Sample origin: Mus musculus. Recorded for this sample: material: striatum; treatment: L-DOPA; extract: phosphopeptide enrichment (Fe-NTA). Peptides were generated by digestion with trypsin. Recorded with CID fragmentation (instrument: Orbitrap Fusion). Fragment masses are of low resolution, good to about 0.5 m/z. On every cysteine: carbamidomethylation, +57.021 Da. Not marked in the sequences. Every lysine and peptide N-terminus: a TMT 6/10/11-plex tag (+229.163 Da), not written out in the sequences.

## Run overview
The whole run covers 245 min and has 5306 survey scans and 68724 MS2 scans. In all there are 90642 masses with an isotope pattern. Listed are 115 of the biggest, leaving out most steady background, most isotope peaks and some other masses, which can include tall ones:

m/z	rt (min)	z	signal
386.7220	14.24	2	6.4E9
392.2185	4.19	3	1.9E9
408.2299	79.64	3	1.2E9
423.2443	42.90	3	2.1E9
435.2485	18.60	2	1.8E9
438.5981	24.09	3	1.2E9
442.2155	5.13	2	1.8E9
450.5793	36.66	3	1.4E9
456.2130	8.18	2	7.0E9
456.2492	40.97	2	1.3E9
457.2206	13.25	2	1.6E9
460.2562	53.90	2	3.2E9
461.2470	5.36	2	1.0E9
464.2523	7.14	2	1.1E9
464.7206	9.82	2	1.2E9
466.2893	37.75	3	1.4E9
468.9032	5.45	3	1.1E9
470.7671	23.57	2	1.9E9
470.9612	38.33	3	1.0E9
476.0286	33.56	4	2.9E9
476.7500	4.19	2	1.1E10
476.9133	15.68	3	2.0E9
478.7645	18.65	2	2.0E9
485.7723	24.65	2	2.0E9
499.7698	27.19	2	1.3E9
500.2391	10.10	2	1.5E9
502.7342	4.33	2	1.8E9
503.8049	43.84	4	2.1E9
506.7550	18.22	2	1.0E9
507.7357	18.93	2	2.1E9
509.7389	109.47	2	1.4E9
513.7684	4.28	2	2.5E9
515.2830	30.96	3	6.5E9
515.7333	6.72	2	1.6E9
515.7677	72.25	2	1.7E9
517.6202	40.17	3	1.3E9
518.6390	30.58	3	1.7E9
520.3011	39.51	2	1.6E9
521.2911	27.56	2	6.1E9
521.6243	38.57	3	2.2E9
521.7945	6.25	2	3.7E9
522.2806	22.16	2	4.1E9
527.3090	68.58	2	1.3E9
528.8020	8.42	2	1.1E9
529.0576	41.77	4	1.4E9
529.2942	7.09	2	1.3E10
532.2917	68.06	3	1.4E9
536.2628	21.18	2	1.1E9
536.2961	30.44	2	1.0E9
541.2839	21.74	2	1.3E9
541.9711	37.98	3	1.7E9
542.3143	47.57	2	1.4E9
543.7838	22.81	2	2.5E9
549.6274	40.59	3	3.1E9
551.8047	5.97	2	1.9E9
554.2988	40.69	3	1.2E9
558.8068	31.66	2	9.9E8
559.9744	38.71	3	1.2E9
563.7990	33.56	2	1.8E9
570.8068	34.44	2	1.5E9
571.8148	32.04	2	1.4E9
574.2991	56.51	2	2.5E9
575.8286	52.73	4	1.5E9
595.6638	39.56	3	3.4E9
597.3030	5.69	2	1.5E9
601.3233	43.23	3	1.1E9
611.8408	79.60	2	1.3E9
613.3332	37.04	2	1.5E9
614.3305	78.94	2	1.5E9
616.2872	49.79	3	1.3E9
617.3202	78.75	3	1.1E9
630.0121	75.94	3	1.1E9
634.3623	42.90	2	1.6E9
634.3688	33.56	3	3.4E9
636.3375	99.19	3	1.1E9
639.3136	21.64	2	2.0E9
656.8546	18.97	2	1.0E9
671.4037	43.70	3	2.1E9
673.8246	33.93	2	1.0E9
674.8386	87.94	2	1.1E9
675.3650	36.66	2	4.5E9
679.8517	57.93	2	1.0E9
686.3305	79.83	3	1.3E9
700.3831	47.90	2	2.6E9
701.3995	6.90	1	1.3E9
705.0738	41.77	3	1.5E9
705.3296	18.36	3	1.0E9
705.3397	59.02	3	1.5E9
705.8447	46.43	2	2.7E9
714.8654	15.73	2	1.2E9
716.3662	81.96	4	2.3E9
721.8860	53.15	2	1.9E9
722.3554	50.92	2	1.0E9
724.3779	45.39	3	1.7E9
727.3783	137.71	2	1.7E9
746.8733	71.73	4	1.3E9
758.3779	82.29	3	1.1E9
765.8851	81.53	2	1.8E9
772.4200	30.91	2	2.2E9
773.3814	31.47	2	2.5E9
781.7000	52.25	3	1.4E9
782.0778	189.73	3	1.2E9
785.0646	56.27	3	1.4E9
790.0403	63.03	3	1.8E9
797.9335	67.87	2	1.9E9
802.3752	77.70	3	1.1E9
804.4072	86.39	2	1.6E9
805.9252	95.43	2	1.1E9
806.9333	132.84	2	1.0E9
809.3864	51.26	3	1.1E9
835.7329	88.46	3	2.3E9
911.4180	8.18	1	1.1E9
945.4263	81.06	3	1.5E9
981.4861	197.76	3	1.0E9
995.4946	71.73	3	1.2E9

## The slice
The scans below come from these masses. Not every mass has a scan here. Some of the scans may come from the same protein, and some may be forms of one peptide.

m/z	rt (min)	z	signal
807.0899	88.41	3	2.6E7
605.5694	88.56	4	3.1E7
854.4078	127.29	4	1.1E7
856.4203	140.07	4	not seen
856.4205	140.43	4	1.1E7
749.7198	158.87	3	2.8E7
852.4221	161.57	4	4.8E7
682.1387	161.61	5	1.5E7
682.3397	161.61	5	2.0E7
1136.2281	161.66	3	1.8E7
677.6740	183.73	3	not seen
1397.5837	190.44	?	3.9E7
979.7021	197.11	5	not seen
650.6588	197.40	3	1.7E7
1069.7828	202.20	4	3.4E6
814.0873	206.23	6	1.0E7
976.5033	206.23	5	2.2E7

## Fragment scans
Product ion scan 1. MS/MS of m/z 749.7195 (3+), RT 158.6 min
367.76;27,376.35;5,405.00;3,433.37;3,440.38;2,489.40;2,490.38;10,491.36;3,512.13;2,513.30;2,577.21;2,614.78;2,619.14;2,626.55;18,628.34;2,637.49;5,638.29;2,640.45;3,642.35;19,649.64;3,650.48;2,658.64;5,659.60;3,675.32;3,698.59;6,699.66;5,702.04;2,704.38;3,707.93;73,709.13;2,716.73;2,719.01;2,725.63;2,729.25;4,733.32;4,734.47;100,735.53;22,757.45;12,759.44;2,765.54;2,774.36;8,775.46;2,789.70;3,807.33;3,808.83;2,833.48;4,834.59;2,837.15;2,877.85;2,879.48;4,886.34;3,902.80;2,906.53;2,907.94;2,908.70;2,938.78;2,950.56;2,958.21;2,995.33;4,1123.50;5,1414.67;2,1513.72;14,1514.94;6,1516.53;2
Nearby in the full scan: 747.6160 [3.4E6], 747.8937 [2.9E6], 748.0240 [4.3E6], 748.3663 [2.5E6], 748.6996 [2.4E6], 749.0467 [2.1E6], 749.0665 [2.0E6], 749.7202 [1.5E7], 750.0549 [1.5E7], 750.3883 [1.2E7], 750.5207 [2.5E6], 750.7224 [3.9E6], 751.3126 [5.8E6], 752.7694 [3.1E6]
Candidate: TES(+79.97)LPSAQQYVPFGGK (confidence 75%); T(+79.97)ESLPSAQQYVPFGGK (confidence 15%); TESLPS(+79.97)AQQYVPFGGK (confidence 5%)
Source protein: Rho guanine nucleotide exchange factor TIAM1 (Tiam1, Q60610)
Fragment ions, assuming the first: 734.47 (y5); 707.93 (b10++); 367.76 (y5++); 735.53 (y5 13C); 642.35 (b4-H3PO4); 626.55 (b9++); 1513.72 (b11); 490.38 (y3); 1123.50 (b8); 637.49 (y4); 376.35 (y1); 879.48 (b13++); 833.48 (y6); 433.37 (y2); 491.36 (y3 13C); 1414.67 (b10); 907.94 (b14++); 638.29 (y4 13C); 834.59 (y6 13C)

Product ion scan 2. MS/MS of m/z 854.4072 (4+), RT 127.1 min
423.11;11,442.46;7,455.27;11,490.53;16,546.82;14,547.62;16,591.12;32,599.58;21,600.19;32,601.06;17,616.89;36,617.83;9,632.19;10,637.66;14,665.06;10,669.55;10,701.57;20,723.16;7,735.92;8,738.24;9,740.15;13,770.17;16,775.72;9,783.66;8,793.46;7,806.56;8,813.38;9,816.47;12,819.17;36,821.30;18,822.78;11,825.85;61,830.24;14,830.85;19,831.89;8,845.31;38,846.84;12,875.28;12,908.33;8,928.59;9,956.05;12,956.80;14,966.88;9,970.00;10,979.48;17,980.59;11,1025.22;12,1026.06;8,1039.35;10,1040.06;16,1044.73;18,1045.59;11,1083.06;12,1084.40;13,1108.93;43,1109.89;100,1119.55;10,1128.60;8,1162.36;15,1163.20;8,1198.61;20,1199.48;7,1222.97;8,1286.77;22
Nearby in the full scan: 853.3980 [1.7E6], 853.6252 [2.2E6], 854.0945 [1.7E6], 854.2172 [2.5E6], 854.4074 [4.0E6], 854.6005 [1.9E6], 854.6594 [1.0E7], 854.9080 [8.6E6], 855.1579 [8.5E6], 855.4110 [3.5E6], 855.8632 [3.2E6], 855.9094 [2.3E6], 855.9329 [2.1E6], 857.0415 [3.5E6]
Candidate: FTIDSDAISASS(+79.97)PEKEPQQPAGGGDTDR (confidence 75%); FTIDSDAIS(+79.97)ASSPEKEPQQPAGGGDTDR (confidence 5%); FTIDSDAISAS(+79.97)SPEKEPQQPAGGGDTDR (confidence 5%)
Source protein: Rho guanine nucleotide exchange factor TIAM1 (Tiam1, Q60610)
Fragment ions, assuming the first: 1108.93 (b16++ or b17-H3PO4++); 845.31 (y9); 591.12 (b3); 600.19 (y12++); 1198.61 (y12); 1044.73 (b15++); 979.48 (b7); 1162.36 (y20++); 830.24 (precursor-H3PO4++++); 1084.40 (y11-NH3); 1083.06 (y18++); 956.05 (y16++); 980.59 (b7 13C); 1039.35 (y17++); 908.33 (b6); 793.46 (b5); 1199.48 (y12 13C)

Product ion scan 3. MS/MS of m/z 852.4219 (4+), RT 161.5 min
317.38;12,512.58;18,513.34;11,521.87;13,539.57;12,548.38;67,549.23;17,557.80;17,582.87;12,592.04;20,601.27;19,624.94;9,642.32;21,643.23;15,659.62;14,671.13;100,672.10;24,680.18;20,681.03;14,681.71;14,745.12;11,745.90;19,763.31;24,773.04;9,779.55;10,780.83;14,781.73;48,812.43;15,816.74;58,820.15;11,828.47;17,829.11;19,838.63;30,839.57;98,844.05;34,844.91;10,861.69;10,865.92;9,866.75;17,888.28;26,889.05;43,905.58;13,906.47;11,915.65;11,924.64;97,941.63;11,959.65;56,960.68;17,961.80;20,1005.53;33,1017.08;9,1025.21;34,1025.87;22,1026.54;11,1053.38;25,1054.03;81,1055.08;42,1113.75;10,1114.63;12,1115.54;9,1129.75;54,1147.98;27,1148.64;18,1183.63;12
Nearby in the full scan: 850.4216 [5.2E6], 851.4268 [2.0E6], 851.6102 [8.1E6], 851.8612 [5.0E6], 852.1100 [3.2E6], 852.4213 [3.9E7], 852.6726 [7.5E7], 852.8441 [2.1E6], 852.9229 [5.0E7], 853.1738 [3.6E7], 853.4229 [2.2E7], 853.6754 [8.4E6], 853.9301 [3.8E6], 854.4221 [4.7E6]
Candidate: SPPVAMETASTGMAAVPDALDHS(+79.97)PSSTLK (confidence 45%); SPPVAMETASTGMAAVPDALDHSPSST(+79.97)LK (confidence 20%); SPPVAMETASTGMAAVPDALDHSPSS(+79.97)TLK (confidence 15%); SPPVAMETASTGMAAVPDALDHSPS(+79.97)STLK (confidence 10%)
Source protein: Reticulon-1 (Rtn1, Q8K0T0)
Fragment ions, assuming the first: 816.74 (b15++); 959.65 (y16++); 1025.21 (y17++); 1147.98 (y20++); 1053.38 (y18++); 1148.64 (y8-NH3); 812.43 (b6); 780.83 (b14++); 905.58 (b17-H2O++); 317.38 (b1); 941.63 (b7); 1113.75 (b9); 861.69 (y6); 865.92 (b16++ or y23+++)

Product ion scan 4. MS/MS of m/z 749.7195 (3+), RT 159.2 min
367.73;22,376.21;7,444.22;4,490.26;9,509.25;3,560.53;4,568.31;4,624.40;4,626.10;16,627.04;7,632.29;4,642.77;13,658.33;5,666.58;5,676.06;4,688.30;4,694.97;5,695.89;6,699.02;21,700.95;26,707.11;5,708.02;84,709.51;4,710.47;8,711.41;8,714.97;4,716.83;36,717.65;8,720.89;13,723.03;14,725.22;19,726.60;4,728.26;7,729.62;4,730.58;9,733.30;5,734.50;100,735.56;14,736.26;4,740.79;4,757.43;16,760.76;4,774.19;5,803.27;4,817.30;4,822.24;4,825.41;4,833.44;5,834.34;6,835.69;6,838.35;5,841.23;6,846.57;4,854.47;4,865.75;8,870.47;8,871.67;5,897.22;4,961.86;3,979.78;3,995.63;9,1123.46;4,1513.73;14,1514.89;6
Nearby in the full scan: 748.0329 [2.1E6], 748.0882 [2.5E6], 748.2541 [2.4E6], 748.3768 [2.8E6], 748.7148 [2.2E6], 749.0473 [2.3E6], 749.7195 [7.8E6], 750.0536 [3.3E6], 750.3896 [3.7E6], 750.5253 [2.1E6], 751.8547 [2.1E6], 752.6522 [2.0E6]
Candidate: TES(+79.97)LPSAQQYVPFGGK (confidence 75%); T(+79.97)ESLPSAQQYVPFGGK (confidence 20%)
Source protein: Rho guanine nucleotide exchange factor TIAM1 (Tiam1, Q60610)
Fragment ions, assuming the first: 734.50 (y5); 708.02 (b10++); 716.83 (precursor-H3PO4+++); 367.73 (y5++); 699.02 (b10-H2O++); 626.10 (b9++); 735.56 (y5 13C); 1513.73 (b11); 490.26 (y3); 995.63 (b7); 870.47 (b13-H2O++); 376.21 (y1); 1514.89 (b11 13C); 833.44 (y6); 1123.46 (b8)

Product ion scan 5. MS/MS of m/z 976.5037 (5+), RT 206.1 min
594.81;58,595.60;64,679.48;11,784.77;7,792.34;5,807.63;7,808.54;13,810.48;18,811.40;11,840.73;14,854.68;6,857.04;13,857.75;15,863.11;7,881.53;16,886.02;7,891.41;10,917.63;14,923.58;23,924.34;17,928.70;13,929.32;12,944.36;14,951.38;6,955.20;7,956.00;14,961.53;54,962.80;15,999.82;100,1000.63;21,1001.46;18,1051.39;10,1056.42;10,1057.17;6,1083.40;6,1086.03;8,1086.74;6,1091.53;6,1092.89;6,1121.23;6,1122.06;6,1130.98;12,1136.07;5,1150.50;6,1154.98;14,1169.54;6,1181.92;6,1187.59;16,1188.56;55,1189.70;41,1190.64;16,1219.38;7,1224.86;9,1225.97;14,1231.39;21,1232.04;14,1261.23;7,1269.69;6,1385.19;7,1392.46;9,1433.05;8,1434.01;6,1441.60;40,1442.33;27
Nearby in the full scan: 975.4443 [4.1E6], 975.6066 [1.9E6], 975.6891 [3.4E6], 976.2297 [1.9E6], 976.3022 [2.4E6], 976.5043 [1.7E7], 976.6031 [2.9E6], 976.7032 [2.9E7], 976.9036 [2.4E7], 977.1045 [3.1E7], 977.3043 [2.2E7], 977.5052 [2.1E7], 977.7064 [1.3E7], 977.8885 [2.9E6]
Candidate: SQQQKPEEEAVSSSQS(+79.97)PTATEIPGPLGSGLMPPLPFFNK (confidence 50%); SQQQKPEEEAVS(+79.97)SSQSPTATEIPGPLGSGLMPPLPFFNK (confidence 10%); SQQQKPEEEAVSSS(+79.97)QSPTATEIPGPLGSGLMPPLPFFNK (confidence 10%); SQQQKPEEEAVSS(+79.97)SQSPTATEIPGPLGSGLMPPLPFFNK (confidence 5%); another sequence or form (confidence 25%)
Source protein: Reticulon-1 (Rtn1, Q8K0T0), if the peptide is right
Fragment ions, assuming the first: 999.82 (y17++); 594.81 (y8++); 1188.56 (y8); 1189.70 (y8 13C); 1441.60 (b22++); 881.53 (y5); 944.36 (b13++); 857.04 (b11++); 1392.46 (b22-H3PO4++); 1086.03 (b16-H3PO4++); 807.63 (b10++); 1091.53 (y7); 1269.69 (b19++)

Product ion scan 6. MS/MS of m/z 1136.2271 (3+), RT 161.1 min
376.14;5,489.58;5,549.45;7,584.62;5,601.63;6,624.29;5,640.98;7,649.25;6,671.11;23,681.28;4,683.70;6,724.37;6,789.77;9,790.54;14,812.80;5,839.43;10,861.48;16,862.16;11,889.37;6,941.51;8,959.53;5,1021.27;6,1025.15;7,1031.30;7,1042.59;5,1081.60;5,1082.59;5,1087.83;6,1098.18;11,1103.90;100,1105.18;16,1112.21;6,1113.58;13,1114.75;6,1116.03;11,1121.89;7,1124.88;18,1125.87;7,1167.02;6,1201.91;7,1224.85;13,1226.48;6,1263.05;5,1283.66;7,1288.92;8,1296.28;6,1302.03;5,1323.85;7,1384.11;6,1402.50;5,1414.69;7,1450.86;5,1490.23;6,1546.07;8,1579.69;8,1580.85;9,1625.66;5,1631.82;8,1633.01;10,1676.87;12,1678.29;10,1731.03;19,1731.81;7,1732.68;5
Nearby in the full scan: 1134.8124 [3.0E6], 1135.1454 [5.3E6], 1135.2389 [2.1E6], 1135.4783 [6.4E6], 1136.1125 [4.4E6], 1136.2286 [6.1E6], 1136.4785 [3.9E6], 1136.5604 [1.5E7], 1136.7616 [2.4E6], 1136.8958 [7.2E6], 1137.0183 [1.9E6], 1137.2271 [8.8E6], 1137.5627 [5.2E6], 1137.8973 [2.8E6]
Candidate: SPPVAMETASTGMAAVPDALDHS(+79.97)PSSTLK (confidence 98%)
Source protein: Reticulon-1 (Rtn1, Q8K0T0)
Fragment ions: 1103.90 (precursor-H3PO4+++); 1731.03 (b16); 861.48 (y6); 1113.58 (b9); 1224.85 (b23-H3PO4++ or y22-H2O++); 1676.87 (y13); 1633.01 (b15 13C); 1580.85 (y12 13C); 1631.82 (b15); 1579.69 (y12); 941.51 (b7); 1546.07 (y28++); 640.98 (y9++); 1283.66 (b11-H2O); 1114.75 (b9 13C); 376.14 (y1); 959.53 (y16++); 1042.59 (b8); 1450.86 (b27-H2O++); 681.28 (b5)

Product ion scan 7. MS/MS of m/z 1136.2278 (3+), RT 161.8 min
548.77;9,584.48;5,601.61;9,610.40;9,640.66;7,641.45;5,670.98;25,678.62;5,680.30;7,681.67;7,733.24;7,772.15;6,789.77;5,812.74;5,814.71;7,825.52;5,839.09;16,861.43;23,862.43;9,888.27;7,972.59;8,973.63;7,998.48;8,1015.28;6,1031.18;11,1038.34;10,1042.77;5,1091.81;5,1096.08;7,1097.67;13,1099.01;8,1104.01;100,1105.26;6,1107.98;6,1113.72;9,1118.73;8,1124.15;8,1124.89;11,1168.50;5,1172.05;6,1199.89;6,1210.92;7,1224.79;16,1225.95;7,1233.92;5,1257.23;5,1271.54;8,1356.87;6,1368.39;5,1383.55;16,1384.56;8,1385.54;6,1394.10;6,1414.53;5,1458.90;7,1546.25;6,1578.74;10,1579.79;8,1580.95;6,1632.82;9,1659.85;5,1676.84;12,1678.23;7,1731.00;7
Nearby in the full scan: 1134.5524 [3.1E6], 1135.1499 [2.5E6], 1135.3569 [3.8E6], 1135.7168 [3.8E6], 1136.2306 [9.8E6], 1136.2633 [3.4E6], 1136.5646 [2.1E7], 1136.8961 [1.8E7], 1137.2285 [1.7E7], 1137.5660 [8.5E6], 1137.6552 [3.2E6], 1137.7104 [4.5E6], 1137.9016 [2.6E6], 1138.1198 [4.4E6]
The same precursor as scan 6. The peaks in common include that scan's b9, b16, y6, y12 and y13.
Candidate: SPPVAMETASTGMAAVPDALDHS(+79.97)PSSTLK (confidence 98%)
Source protein: Reticulon-1 (Rtn1, Q8K0T0)
Fragment ions: 861.43 (y6); 839.09 (y13++); 1224.79 (b23-H3PO4++ or y22-H2O++); 1676.84 (y13); 1031.18 (y28+++); 1578.74 (y13-H3PO4); 610.40 (b4); 1113.72 (b9); 862.43 (y6 13C); 1579.79 (y12); 1731.00 (b16); 1580.95 (y12 13C); 1659.85 (y13-NH3)

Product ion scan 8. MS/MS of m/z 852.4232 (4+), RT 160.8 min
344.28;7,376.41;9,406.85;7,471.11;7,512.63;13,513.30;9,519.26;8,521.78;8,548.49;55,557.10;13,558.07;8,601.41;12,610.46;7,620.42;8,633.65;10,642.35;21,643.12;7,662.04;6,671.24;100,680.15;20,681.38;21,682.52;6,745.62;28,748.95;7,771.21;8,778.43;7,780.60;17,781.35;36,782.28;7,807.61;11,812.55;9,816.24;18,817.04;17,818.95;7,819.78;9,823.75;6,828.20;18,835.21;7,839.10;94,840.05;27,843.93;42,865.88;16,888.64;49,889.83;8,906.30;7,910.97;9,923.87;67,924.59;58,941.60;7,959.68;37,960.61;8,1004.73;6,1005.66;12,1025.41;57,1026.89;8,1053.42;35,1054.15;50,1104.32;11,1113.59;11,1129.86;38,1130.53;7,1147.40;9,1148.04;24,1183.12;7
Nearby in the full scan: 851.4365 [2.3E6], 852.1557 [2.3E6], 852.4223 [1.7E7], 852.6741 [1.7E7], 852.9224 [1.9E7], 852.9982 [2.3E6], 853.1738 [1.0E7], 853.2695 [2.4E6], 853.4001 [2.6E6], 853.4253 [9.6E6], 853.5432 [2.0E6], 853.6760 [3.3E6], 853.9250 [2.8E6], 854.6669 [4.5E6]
Candidate: SPPVAMETASTGMAAVPDALDHSPSS(+79.97)TLK (confidence 35%); SPPVAMETASTGMAAVPDALDHSPSST(+79.97)LK (confidence 35%); SPPVAMETASTGMAAVPDALDHSPS(+79.97)STLK (confidence 20%); SPPVAMETASTGMAAVPDALDHS(+79.97)PSSTLK (confidence 5%)
Source protein: Reticulon-1 (Rtn1, Q8K0T0)
Fragment ions, assuming the first: 839.10 (y13++); 923.87 (y15++); 1025.41 (y17++); 888.64 (y14++); 959.68 (y16++); 781.35 (b14++); 1053.42 (y18++); 1148.04 (y20++); 681.38 (b5); 828.20 (precursor-H3PO4++++); 865.88 (b16++ or y23+++); 1113.59 (b9); 1104.32 (y19++); 807.61 (b15-H2O++); 376.41 (y1); 812.55 (b6); 610.46 (b4); 1183.12 (y21++); 682.52 (b5 13C); 1004.73 (y18-H3PO4++)

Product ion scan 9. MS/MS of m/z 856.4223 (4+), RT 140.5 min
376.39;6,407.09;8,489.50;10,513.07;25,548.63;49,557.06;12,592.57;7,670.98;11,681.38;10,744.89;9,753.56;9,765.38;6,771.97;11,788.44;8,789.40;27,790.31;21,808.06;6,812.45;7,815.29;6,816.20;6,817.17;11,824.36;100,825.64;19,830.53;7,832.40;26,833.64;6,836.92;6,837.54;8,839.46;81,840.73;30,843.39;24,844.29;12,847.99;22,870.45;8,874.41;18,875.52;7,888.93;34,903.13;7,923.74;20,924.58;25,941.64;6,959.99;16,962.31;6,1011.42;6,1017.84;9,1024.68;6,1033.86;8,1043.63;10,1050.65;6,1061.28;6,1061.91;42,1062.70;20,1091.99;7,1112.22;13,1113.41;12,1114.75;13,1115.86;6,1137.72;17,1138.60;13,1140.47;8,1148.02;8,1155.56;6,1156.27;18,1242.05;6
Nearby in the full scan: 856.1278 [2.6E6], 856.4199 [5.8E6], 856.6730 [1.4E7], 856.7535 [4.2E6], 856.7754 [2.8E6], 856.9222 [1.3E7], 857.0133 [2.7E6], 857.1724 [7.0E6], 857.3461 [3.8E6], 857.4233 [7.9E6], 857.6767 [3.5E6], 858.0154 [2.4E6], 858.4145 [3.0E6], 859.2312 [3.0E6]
Candidate: SPPVAMETASTGM(+15.99)AAVPDALDHSPSS(+79.97)TLK (confidence 30%); SPPVAMETASTGM(+15.99)AAVPDALDHSPS(+79.97)STLK (confidence 30%); SPPVAMETASTGM(+15.99)AAVPDALDHSPSST(+79.97)LK (confidence 25%); SPPVAMETASTGM(+15.99)AAVPDALDHS(+79.97)PSSTLK (confidence 5%)
Source protein: Reticulon-1 (Rtn1, Q8K0T0)
Fragment ions, assuming the first: 824.36 (b15++); 1061.91 (y18++); 888.93 (y14++); 843.39 (y6-H3PO4); 874.41 (b16++); 1112.22 (y19++); 489.50 (y2); 681.38 (b5); 812.45 (b6); 1155.56 (y20++); 1011.42 (y7-NH3); 376.39 (y1)

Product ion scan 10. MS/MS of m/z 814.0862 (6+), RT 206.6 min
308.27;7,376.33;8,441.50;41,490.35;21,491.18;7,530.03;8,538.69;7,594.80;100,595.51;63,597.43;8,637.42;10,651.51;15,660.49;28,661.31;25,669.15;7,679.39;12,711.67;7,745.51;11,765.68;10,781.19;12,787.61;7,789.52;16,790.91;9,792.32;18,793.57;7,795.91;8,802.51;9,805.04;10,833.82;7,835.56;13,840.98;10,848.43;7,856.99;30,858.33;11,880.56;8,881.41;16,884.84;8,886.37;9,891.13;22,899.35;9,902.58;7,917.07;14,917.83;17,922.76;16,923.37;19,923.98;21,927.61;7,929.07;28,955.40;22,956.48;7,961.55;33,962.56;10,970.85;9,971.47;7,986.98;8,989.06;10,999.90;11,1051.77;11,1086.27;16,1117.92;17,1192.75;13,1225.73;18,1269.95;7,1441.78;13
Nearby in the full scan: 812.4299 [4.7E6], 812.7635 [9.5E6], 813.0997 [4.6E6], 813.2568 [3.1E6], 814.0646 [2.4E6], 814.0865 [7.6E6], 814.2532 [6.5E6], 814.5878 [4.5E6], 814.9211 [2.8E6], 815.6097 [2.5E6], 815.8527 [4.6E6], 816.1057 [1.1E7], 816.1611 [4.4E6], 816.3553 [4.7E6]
Candidate: SQQQKPEEEAVSSSQS(+79.97)PTATEIPGPLGSGLMPPLPFFNK as its M+1 isotope (confidence 50%); SQQQKPEEEAVSSS(+79.97)QSPTATEIPGPLGSGLMPPLPFFNK as its M+1 isotope (confidence 10%); SQQQKPEEEAVS(+79.97)SSQSPTATEIPGPLGSGLMPPLPFFNK as its M+1 isotope (confidence 5%); SQQQKPEEEAVSS(+79.97)SQSPTATEIPGPLGSGLMPPLPFFNK as its M+1 isotope (confidence 5%); another sequence or form (confidence 30%)
Source protein: Reticulon-1 (Rtn1, Q8K0T0), if the peptide is right
Fragment ions, assuming the first: 594.80 (y8++); 441.50 (y5++); 856.99 (b11++); 660.49 (y9++); 490.35 (y2); 881.41 (y5); 1086.27 (b16-H3PO4++); 922.76 (y15++); 745.51 (y11++); 999.90 (y17++); 1051.77 (b15++); 637.42 (y3); 530.03 (b5++); 376.33 (y1); 1269.95 (b19++); 491.18 (y2 13C)

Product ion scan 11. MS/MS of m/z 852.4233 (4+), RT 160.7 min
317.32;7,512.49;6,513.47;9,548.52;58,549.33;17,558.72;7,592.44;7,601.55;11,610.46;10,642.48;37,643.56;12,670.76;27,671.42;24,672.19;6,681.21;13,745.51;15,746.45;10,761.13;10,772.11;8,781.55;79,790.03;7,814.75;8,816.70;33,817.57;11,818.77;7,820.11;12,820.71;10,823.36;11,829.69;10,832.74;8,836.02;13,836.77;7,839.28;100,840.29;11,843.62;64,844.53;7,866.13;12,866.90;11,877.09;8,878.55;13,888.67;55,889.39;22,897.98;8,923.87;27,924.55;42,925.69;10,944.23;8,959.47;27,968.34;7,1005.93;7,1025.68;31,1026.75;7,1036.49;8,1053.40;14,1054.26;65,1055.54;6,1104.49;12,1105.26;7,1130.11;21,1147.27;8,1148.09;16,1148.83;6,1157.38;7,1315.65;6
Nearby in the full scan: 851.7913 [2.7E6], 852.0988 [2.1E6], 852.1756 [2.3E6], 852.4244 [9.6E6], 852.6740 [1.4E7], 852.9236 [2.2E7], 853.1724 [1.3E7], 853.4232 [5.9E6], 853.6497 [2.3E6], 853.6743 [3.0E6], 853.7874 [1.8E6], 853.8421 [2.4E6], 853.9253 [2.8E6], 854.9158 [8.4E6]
Candidate: SPPVAMETASTGMAAVPDALDHSPSST(+79.97)LK (confidence 50%); SPPVAMETASTGMAAVPDALDHSPSS(+79.97)TLK (confidence 25%); SPPVAMETASTGMAAVPDALDHSPS(+79.97)STLK (confidence 20%)
Source protein: Reticulon-1 (Rtn1, Q8K0T0)
Fragment ions, assuming the first: 839.28 (y13++ or y14-H3PO4++); 843.62 (y6-H3PO4); 888.67 (y14++); 816.70 (b15++); 959.47 (y16++); 923.87 (y15++); 745.51 (b13++); 1053.40 (y18++); 681.21 (b5); 1104.49 (y19++); 866.13 (b16++ or y23+++); 610.46 (b4); 772.11 (b14-H2O++); 317.32 (b1)

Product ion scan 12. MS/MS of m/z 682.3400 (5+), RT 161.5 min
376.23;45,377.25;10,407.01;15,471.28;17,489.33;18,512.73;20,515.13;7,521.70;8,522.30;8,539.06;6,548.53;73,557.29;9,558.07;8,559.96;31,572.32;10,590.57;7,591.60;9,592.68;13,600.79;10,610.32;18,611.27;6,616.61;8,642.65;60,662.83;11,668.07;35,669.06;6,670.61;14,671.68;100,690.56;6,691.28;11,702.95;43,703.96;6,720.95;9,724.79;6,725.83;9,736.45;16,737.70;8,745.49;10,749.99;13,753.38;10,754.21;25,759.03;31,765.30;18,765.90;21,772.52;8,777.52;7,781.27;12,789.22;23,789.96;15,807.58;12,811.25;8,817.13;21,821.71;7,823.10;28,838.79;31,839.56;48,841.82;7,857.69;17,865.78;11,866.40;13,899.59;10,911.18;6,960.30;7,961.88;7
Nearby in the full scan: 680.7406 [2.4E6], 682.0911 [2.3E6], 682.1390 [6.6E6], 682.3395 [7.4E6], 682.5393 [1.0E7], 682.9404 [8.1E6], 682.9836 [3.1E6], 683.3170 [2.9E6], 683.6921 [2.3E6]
Candidate: SPPVAMETASTGMAAVPDALDHS(+79.97)PSSTLK as its M+1 isotope (confidence 40%); SPPVAMETASTGMAAVPDALDHSPSS(+79.97)TLK as its M+1 isotope (confidence 25%); SPPVAMETASTGMAAVPDALDHSPS(+79.97)STLK as its M+1 isotope (confidence 20%); SPPVAMETASTGMAAVPDALDHSPSST(+79.97)LK as its M+1 isotope (confidence 10%)
Source protein: Reticulon-1 (Rtn1, Q8K0T0)
Fragment ions, assuming the first: 376.23 (y1); 702.95 (y18+++); 838.79 (y13++); 610.32 (b4); 489.33 (y2); 471.28 (y2-H2O or b7++); 865.78 (b16++ or y23+++); 662.83 (precursor-H3PO4^5); 377.25 (y1 13C); 572.32 (y3-H2O); 590.57 (y3); 611.27 (b4 13C)

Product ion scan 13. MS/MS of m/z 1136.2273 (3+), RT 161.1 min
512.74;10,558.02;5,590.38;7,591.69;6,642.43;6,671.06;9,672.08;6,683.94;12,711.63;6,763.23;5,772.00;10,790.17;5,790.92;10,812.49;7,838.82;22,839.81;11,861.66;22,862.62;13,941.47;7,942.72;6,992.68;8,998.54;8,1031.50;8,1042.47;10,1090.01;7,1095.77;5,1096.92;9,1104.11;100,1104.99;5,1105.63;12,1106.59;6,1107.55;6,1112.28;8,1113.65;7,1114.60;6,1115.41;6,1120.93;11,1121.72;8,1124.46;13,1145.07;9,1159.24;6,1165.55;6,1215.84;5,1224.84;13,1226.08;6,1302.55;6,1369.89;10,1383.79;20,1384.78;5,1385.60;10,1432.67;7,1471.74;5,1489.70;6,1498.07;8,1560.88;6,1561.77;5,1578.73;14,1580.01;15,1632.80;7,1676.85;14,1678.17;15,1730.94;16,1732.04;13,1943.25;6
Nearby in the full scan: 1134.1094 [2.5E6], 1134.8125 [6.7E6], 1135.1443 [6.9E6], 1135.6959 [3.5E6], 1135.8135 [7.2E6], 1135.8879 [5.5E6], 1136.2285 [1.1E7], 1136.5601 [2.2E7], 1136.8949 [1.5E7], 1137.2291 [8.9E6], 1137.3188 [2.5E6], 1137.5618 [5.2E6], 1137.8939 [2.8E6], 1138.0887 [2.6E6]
The same precursor as scan 6 and at about the same time. Shared peaks include scan 6's b7, b8, b9, b16, y6, y12 and y13.
Candidate: SPPVAMETASTGMAAVPDALDHS(+79.97)PSSTLK (confidence 98%)
Source protein: Reticulon-1 (Rtn1, Q8K0T0)
Fragment ions: 861.66 (y6); 1730.94 (b16); 1580.01 (y12); 1578.73 (y13-H3PO4); 1676.85 (y13); 862.62 (y6 13C); 1224.84 (b23-H3PO4++ or y22-H2O++); 1732.04 (b16 13C); 683.94 (y17+++ or y11-H3PO4++); 772.00 (b14-H2O++); 1042.47 (b8); 590.38 (y3); 941.47 (b7); 812.49 (b6); 1113.65 (b9); 1165.55 (y8); 1560.88 (b14); 1489.70 (b13); 1943.25 (b18); 1471.74 (b13-H2O)

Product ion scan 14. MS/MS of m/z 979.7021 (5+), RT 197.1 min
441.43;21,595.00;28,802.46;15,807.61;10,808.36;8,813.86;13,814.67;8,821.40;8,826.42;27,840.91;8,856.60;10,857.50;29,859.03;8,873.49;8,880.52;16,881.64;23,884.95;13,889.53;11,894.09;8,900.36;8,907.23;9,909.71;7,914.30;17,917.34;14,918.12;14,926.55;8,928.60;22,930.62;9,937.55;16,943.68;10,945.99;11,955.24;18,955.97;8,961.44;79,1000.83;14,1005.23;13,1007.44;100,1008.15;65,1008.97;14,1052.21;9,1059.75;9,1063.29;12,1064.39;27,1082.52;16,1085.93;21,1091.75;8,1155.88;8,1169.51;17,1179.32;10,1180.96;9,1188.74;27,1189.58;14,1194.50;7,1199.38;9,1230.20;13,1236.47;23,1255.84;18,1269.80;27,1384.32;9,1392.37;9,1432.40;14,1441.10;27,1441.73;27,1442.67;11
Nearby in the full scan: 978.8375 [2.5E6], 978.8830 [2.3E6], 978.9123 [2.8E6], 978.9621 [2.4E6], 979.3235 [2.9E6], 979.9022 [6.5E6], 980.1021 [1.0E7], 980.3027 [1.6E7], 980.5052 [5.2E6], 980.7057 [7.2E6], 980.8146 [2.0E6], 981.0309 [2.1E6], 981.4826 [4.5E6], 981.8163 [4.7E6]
Candidate: SQQQKPEEEAVSSSQS(+79.97)PTATEIPGPLGSGLM(+15.99)PPLPFFNK (confidence 55%); SQQQKPEEEAVSSS(+79.97)QSPTATEIPGPLGSGLM(+15.99)PPLPFFNK (confidence 15%); SQQQKPEEEAVSS(+79.97)SQSPTATEIPGPLGSGLM(+15.99)PPLPFFNK (confidence 10%); another sequence or form (confidence 20%)
Source protein: Reticulon-1 (Rtn1, Q8K0T0), if the peptide is right
Fragment ions, assuming the first: 1007.44 (y17++); 595.00 (y8++); 1188.74 (y8); 1064.39 (y18++); 1269.80 (b19++); 1441.10 (b22++ or b23-H3PO4++); 881.64 (y5); 441.43 (y5++); 1432.40 (b22-H2O++); 1189.58 (y8 13C); 807.61 (b10++); 1179.32 (y20++); 1392.37 (b22-H3PO4++); 930.62 (y15++); 1155.88 (b6); 1091.75 (y7); 900.36 (b12++)

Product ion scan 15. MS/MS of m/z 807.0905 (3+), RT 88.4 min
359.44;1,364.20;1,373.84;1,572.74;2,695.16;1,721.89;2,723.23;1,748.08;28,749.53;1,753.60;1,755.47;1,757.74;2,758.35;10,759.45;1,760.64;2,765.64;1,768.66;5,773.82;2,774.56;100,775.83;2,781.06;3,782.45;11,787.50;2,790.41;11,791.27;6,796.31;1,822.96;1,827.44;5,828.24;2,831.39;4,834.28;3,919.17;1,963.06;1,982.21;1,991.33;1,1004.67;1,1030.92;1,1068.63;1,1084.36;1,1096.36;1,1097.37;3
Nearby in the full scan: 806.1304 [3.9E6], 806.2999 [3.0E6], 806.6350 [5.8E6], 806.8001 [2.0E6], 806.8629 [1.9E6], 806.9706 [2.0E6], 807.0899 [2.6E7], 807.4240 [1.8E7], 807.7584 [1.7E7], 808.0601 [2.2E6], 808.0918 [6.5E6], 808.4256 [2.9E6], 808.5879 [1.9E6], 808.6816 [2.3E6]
Candidate: REQDS(+79.97)PPMKPGALDAIR (confidence 90%)
Source protein: Reticulon-1 (Rtn1, Q8K0T0)
Fragment ions: 774.56 (precursor-H3PO4+++); 748.08 (y12++); 782.45 (y13-H3PO4++); 758.35 (b4); 827.44 (b5-H3PO4); 831.39 (y13++); 828.24 (b5-H3PO4 13C); 759.45 (b4 13C)

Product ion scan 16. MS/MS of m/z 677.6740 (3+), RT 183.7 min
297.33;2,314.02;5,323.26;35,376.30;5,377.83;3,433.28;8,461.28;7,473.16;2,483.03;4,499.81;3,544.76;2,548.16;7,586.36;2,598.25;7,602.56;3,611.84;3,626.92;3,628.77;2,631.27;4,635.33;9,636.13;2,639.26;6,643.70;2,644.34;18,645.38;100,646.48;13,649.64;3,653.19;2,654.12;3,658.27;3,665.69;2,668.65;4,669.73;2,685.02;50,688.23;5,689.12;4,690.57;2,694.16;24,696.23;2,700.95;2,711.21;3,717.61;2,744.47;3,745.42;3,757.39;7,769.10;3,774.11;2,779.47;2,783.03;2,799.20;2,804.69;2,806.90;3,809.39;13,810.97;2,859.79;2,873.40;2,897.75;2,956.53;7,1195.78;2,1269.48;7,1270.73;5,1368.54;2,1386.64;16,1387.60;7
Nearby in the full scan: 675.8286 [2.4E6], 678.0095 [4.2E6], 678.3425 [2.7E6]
Candidate: S(+79.97)LEGIFDDTVPDGK (confidence 99%)
Source protein: Rho guanine nucleotide exchange factor TIAM1 (Tiam1, Q60610)
Fragment ions: 685.02 (b10-H2O++); 323.26 (y4++); 694.16 (b10++); 644.34 (b9++); 1386.64 (b10); 809.39 (b5); 635.33 (b9-H2O++); 433.28 (y2); 1387.60 (b10 13C); 956.53 (b6); 598.25 (b4-H3PO4); 639.26 (b3); 376.30 (y1); 744.47 (y5); 611.84 (y9++); 544.76 (b8-H3PO4++); 696.23 (b4)

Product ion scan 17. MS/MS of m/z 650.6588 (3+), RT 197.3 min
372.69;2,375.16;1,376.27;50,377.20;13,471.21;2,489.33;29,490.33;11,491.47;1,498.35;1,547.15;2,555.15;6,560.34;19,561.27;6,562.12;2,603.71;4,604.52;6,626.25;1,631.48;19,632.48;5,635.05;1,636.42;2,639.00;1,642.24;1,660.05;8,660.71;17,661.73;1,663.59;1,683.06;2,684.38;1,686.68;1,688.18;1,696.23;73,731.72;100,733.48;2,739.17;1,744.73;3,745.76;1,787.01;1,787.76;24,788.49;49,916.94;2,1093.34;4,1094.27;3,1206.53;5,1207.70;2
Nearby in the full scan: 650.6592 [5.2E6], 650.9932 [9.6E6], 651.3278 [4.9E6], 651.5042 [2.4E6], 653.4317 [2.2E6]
Candidate: GS(+79.97)VS(+79.97)EDELIAAIK (confidence 99%)
Source protein: Reticulon-1 (Rtn1, Q8K0T0)
Fragment ions: 731.72 (b11++); 696.23 (b10++); 376.27 (y1); 489.33 (y2); 787.76 (b12++); 560.34 (y3); 631.48 (y4); 660.71 (b9++); 377.20 (y1 13C); 490.33 (y2 13C); 555.15 (b8-H3PO4++); 561.27 (y3 13C); 1206.53 (b8); 632.48 (y4 13C); 1093.34 (b7); 603.71 (b8++); 1094.27 (b7 13C); 744.73 (y5); 547.15 (b7++); 1207.70 (b8 13C); 745.76 (y5 13C)

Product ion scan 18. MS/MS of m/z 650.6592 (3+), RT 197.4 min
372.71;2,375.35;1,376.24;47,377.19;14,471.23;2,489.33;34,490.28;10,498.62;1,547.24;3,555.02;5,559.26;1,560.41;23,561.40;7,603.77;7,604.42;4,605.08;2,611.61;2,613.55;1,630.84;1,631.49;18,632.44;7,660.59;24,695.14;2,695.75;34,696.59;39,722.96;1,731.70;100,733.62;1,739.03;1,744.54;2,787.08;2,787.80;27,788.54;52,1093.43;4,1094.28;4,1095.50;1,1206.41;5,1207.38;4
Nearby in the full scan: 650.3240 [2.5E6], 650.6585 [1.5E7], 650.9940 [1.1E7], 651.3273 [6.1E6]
Same precursor as scan 17 and at about the same time. Recurring here: scan 17's b10++, b11++, b12++, y1, y2, y3, y4 and y5.
Candidate: GS(+79.97)VS(+79.97)EDELIAAIK (confidence 99%)
Source protein: Reticulon-1 (Rtn1, Q8K0T0)
Fragment ions: 731.70 (b11++); 376.24 (y1); 695.75 (b10++); 489.33 (y2); 787.80 (b12++); 660.59 (b9++); 560.41 (y3); 631.49 (y4); 377.19 (y1 13C); 490.28 (y2 13C); 632.44 (y4 13C); 603.77 (b8++); 561.40 (y3 13C); 1206.41 (b8); 555.02 (b8-H3PO4++); 1207.38 (b8 13C); 1093.43 (b7); 547.24 (b7++); 611.61 (b9-H3PO4++); 744.54 (y5)

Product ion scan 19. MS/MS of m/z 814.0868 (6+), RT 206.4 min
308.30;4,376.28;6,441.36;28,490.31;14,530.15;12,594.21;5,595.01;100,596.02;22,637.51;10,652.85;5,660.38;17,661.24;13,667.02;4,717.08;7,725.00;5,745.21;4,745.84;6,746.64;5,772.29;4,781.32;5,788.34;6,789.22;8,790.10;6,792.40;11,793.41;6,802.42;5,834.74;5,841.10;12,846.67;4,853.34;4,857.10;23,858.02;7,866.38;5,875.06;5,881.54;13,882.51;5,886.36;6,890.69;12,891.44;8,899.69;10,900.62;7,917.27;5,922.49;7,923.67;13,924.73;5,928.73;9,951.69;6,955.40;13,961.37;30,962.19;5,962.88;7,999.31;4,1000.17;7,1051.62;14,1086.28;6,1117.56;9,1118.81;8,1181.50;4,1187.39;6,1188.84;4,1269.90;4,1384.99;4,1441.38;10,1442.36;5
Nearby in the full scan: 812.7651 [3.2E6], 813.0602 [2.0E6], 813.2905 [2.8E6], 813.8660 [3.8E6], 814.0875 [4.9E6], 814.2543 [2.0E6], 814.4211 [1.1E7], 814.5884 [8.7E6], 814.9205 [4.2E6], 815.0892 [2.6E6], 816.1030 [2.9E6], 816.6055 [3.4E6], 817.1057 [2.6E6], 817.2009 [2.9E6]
Candidate: SQQQKPEEEAVSSSQS(+79.97)PTATEIPGPLGSGLMPPLPFFNK as its M+1 isotope (confidence 60%); SQQQKPEEEAVS(+79.97)SSQSPTATEIPGPLGSGLMPPLPFFNK as its M+1 isotope (confidence 10%); SQQQKPEEEAVSSS(+79.97)QSPTATEIPGPLGSGLMPPLPFFNK as its M+1 isotope (confidence 5%); SQQQKPEEEAVSSSQSPTAT(+79.97)EIPGPLGSGLMPPLPFFNK as its M+1 isotope (confidence 5%); another sequence or form (confidence 20%)
Source protein: Reticulon-1 (Rtn1, Q8K0T0)
Fragment ions, assuming the first: 595.01 (y8++); 441.36 (y5++); 857.10 (b11++); 660.38 (y9++); 1051.62 (b15++); 490.31 (y2); 881.54 (y5); 530.15 (b5++); 637.51 (y3); 1441.38 (b22++); 789.22 (y12++); 717.08 (y10++); 1086.28 (b16-H3PO4++); 376.28 (y1); 882.51 (y5 13C); 1269.90 (b19++); 1188.84 (y8)

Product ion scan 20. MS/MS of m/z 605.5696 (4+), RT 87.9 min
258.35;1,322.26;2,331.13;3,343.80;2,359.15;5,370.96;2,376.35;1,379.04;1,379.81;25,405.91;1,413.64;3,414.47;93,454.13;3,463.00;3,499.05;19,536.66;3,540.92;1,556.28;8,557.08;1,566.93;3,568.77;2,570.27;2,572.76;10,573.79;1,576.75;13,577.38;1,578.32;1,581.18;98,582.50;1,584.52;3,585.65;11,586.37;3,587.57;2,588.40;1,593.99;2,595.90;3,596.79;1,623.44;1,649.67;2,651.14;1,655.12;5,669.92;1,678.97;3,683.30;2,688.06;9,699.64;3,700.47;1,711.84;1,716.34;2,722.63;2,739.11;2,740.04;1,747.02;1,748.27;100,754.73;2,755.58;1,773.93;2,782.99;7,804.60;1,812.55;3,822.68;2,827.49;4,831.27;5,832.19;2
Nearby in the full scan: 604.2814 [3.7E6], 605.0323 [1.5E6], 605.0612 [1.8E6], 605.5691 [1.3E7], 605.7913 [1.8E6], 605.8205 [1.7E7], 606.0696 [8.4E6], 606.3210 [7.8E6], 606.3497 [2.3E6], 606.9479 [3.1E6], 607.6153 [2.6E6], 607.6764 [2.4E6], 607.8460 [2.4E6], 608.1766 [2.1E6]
Candidate: REQDS(+79.97)PPMKPGALDAIR (confidence 99%)
Source protein: Reticulon-1 (Rtn1, Q8K0T0)
Fragment ions: 748.27 (y12++); 581.18 (precursor-H3PO4++++); 414.47 (b5-H3PO4++); 379.81 (b4++); 499.05 (y12+++); 576.75 (b8-H3PO4++ or y9-H2O++); 585.65 (y9++); 688.06 (b14+++); 359.15 (y3); 827.49 (b5-H3PO4); 699.64 (y11++); 812.55 (y8); 570.27 (y5-NH3)

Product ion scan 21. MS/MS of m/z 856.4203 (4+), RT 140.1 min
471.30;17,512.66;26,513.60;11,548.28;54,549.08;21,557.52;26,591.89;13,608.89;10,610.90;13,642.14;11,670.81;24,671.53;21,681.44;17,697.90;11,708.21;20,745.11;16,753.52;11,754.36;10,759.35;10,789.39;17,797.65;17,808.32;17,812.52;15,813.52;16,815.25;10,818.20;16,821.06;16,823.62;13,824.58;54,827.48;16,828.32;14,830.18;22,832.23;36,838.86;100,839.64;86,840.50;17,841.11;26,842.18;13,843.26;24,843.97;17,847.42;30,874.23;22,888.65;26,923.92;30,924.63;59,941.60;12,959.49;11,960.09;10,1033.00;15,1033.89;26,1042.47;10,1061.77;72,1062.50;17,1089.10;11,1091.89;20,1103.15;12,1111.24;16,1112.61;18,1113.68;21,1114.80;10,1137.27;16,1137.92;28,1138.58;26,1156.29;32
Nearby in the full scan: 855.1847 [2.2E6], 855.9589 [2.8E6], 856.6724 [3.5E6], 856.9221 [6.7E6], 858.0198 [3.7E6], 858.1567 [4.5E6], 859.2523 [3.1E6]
Candidate: SPPVAMETASTGM(+15.99)AAVPDALDHSPSST(+79.97)LK (confidence 40%); SPPVAMETASTGM(+15.99)AAVPDALDHSPSS(+79.97)TLK (confidence 35%); SPPVAMETASTGM(+15.99)AAVPDALDHSPS(+79.97)STLK (confidence 15%); SPPVAMETASTGM(+15.99)AAVPDALDHS(+79.97)PSSTLK (confidence 5%)
Source protein: Reticulon-1 (Rtn1, Q8K0T0)
Fragment ions, assuming the first: 838.86 (y13++ or y23-H3PO4+++); 1061.77 (y18++); 824.58 (b15++); 832.23 (precursor-H3PO4++++); 923.92 (y15++); 888.65 (y14++); 874.23 (b16++); 1113.68 (b9); 681.44 (b5); 812.52 (b6); 1033.00 (y17++); 941.60 (y6 or b7); 959.49 (y16++); 1114.80 (b9 13C); 1042.47 (b8)

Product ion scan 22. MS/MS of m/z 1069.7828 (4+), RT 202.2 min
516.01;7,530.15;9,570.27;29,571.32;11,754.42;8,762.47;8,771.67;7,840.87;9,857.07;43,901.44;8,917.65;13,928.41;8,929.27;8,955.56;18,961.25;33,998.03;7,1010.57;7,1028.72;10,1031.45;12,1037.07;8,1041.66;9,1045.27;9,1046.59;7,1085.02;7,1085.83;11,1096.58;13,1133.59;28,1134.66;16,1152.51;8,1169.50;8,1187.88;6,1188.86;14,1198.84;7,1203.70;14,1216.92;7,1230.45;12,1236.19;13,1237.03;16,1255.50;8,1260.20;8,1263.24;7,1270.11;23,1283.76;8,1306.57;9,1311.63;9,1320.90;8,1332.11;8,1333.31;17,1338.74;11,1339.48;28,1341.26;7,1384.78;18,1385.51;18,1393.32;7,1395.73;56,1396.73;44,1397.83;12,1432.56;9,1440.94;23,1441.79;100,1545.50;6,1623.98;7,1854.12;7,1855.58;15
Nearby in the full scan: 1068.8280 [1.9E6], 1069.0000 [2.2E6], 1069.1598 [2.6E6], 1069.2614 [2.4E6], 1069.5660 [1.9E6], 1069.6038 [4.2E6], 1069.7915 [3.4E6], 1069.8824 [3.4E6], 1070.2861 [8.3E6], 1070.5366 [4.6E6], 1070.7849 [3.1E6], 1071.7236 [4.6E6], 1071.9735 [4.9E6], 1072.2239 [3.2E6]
Candidate: SQQQKPEEEAVSSSQS(+79.97)PTATEIPGPLGSGLM(+15.99)PPLPF (confidence 45%); SQQQKPEEEAVSSS(+79.97)QSPTATEIPGPLGSGLM(+15.99)PPLPF (confidence 10%); SQQQKPEEEAVSS(+79.97)SQSPTATEIPGPLGSGLM(+15.99)PPLPF (confidence 10%); SQQQKPEEEAVS(+79.97)SSQSPTATEIPGPLGSGLM(+15.99)PPLPF (confidence 10%); another sequence or form (confidence 25%)
Source protein: Reticulon-1 (Rtn1, Q8K0T0), if the peptide is right
Fragment ions, assuming the first: 1395.73 (y14); 1396.73 (y14 13C); 857.07 (b11++); 570.27 (y5); 1440.94 (b23-H3PO4++ or b22++); 1270.11 (b19++); 1384.78 (b21++); 1031.45 (y10); 571.32 (y5 13C); 530.15 (b5++); 1041.66 (b5-NH3); 1045.27 (precursor-H3PO4++++); 1311.63 (b20-NH3++ or b20-H2O++)

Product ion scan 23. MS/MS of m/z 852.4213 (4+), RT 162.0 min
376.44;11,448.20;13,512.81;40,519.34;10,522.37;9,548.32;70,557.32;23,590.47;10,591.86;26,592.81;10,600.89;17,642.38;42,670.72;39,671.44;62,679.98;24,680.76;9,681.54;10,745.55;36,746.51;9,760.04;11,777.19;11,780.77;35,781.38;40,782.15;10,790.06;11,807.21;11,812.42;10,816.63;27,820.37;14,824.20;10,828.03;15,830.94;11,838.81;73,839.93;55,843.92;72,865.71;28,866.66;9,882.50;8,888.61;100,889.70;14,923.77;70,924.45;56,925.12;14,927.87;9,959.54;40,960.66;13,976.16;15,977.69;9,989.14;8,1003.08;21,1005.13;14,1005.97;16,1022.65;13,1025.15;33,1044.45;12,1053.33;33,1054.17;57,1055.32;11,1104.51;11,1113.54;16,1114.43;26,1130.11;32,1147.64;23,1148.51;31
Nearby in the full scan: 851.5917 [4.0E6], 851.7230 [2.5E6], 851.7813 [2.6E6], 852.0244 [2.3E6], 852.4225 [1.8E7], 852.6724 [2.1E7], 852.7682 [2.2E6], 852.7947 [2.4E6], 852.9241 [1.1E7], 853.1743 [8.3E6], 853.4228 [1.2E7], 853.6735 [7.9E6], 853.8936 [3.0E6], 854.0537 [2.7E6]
Candidate: SPPVAMETASTGMAAVPDALDHSPSS(+79.97)TLK (confidence 40%); SPPVAMETASTGMAAVPDALDHSPS(+79.97)STLK (confidence 30%); SPPVAMETASTGMAAVPDALDHSPSST(+79.97)LK (confidence 20%); SPPVAMETASTGMAAVPDALDHS(+79.97)PSSTLK (confidence 10%)
Source protein: Reticulon-1 (Rtn1, Q8K0T0)
Fragment ions, assuming the first: 888.61 (y14++); 923.77 (y15++); 781.38 (b14++); 959.54 (y16++); 1053.33 (y18++); 1025.15 (y17++); 816.63 (b15++); 1147.64 (y20++ or y8-H2O); 1113.54 (b9); 828.03 (precursor-H3PO4++++); 976.16 (y17-H3PO4++); 376.44 (y1); 1104.51 (y19++); 812.42 (b6); 681.54 (b5); 590.47 (y3)

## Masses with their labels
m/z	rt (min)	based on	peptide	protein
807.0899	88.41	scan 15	REQDS(+79.97)PPMKPGALDAIR	Rtn1
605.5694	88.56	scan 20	REQDS(+79.97)PPMKPGALDAIR	Rtn1
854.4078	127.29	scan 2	FTIDSDAISASS(+79.97)PEKEPQQPAGGGDTDR (site uncertain)	Tiam1
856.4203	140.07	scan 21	SPPVAMETASTGM(+15.99)AAVPDALDHSPSST(+79.97)LK (site uncertain)	Rtn1
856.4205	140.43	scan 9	SPPVAMETASTGM(+15.99)AAVPDALDHSPSS(+79.97)TLK (site uncertain)	Rtn1
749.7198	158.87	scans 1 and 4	TES(+79.97)LPSAQQYVPFGGK (site uncertain)	Tiam1
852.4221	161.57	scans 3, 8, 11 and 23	SPPVAMETASTGMAAVPDALDHSPSST(+79.97)LK (site uncertain)	Rtn1
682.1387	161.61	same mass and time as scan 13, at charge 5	SPPVAMETASTGMAAVPDALDHS(+79.97)PSSTLK	Rtn1
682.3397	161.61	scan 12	SPPVAMETASTGMAAVPDALDHS(+79.97)PSSTLK as its M+1 isotope (site uncertain)	Rtn1
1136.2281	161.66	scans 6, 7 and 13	SPPVAMETASTGMAAVPDALDHS(+79.97)PSSTLK	Rtn1
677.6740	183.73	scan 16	S(+79.97)LEGIFDDTVPDGK	Tiam1
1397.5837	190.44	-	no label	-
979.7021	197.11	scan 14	SQQQKPEEEAVSSSQS(+79.97)PTATEIPGPLGSGLM(+15.99)PPLPFFNK (uncertain)	Rtn1, if the peptide is right
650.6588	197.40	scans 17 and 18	GS(+79.97)VS(+79.97)EDELIAAIK	Rtn1
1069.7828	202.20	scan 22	SQQQKPEEEAVSSSQS(+79.97)PTATEIPGPLGSGLM(+15.99)PPLPF (only a guess)	Rtn1, if the peptide is right
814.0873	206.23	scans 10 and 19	SQQQKPEEEAVSSSQS(+79.97)PTATEIPGPLGSGLMPPLPFFNK as its M+1 isotope (site uncertain)	Rtn1
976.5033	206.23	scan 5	SQQQKPEEEAVSSSQS(+79.97)PTATEIPGPLGSGLMPPLPFFNK (uncertain)	Rtn1, if the peptide is right

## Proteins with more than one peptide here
- Scans 1, 2, 4 and 16: 3 peptides of Rho guanine nucleotide exchange factor TIAM1 (Tiam1, Q60610). These scans cover residues 726-739, 1405-1420 and 1455-1482 of its 1591 residues.
- Scans 3, 6, 7, 8, 9, 11, 12, 13, 15, 17, 18, 19, 20, 21 and 23: 4 peptides of Reticulon-1 (Rtn1, Q8K0T0). These scans cover residues 70-98, 349-361, 483-499 and 552-590 of its 780 residues. Scans 5, 10, 14 and 22 may belong here too.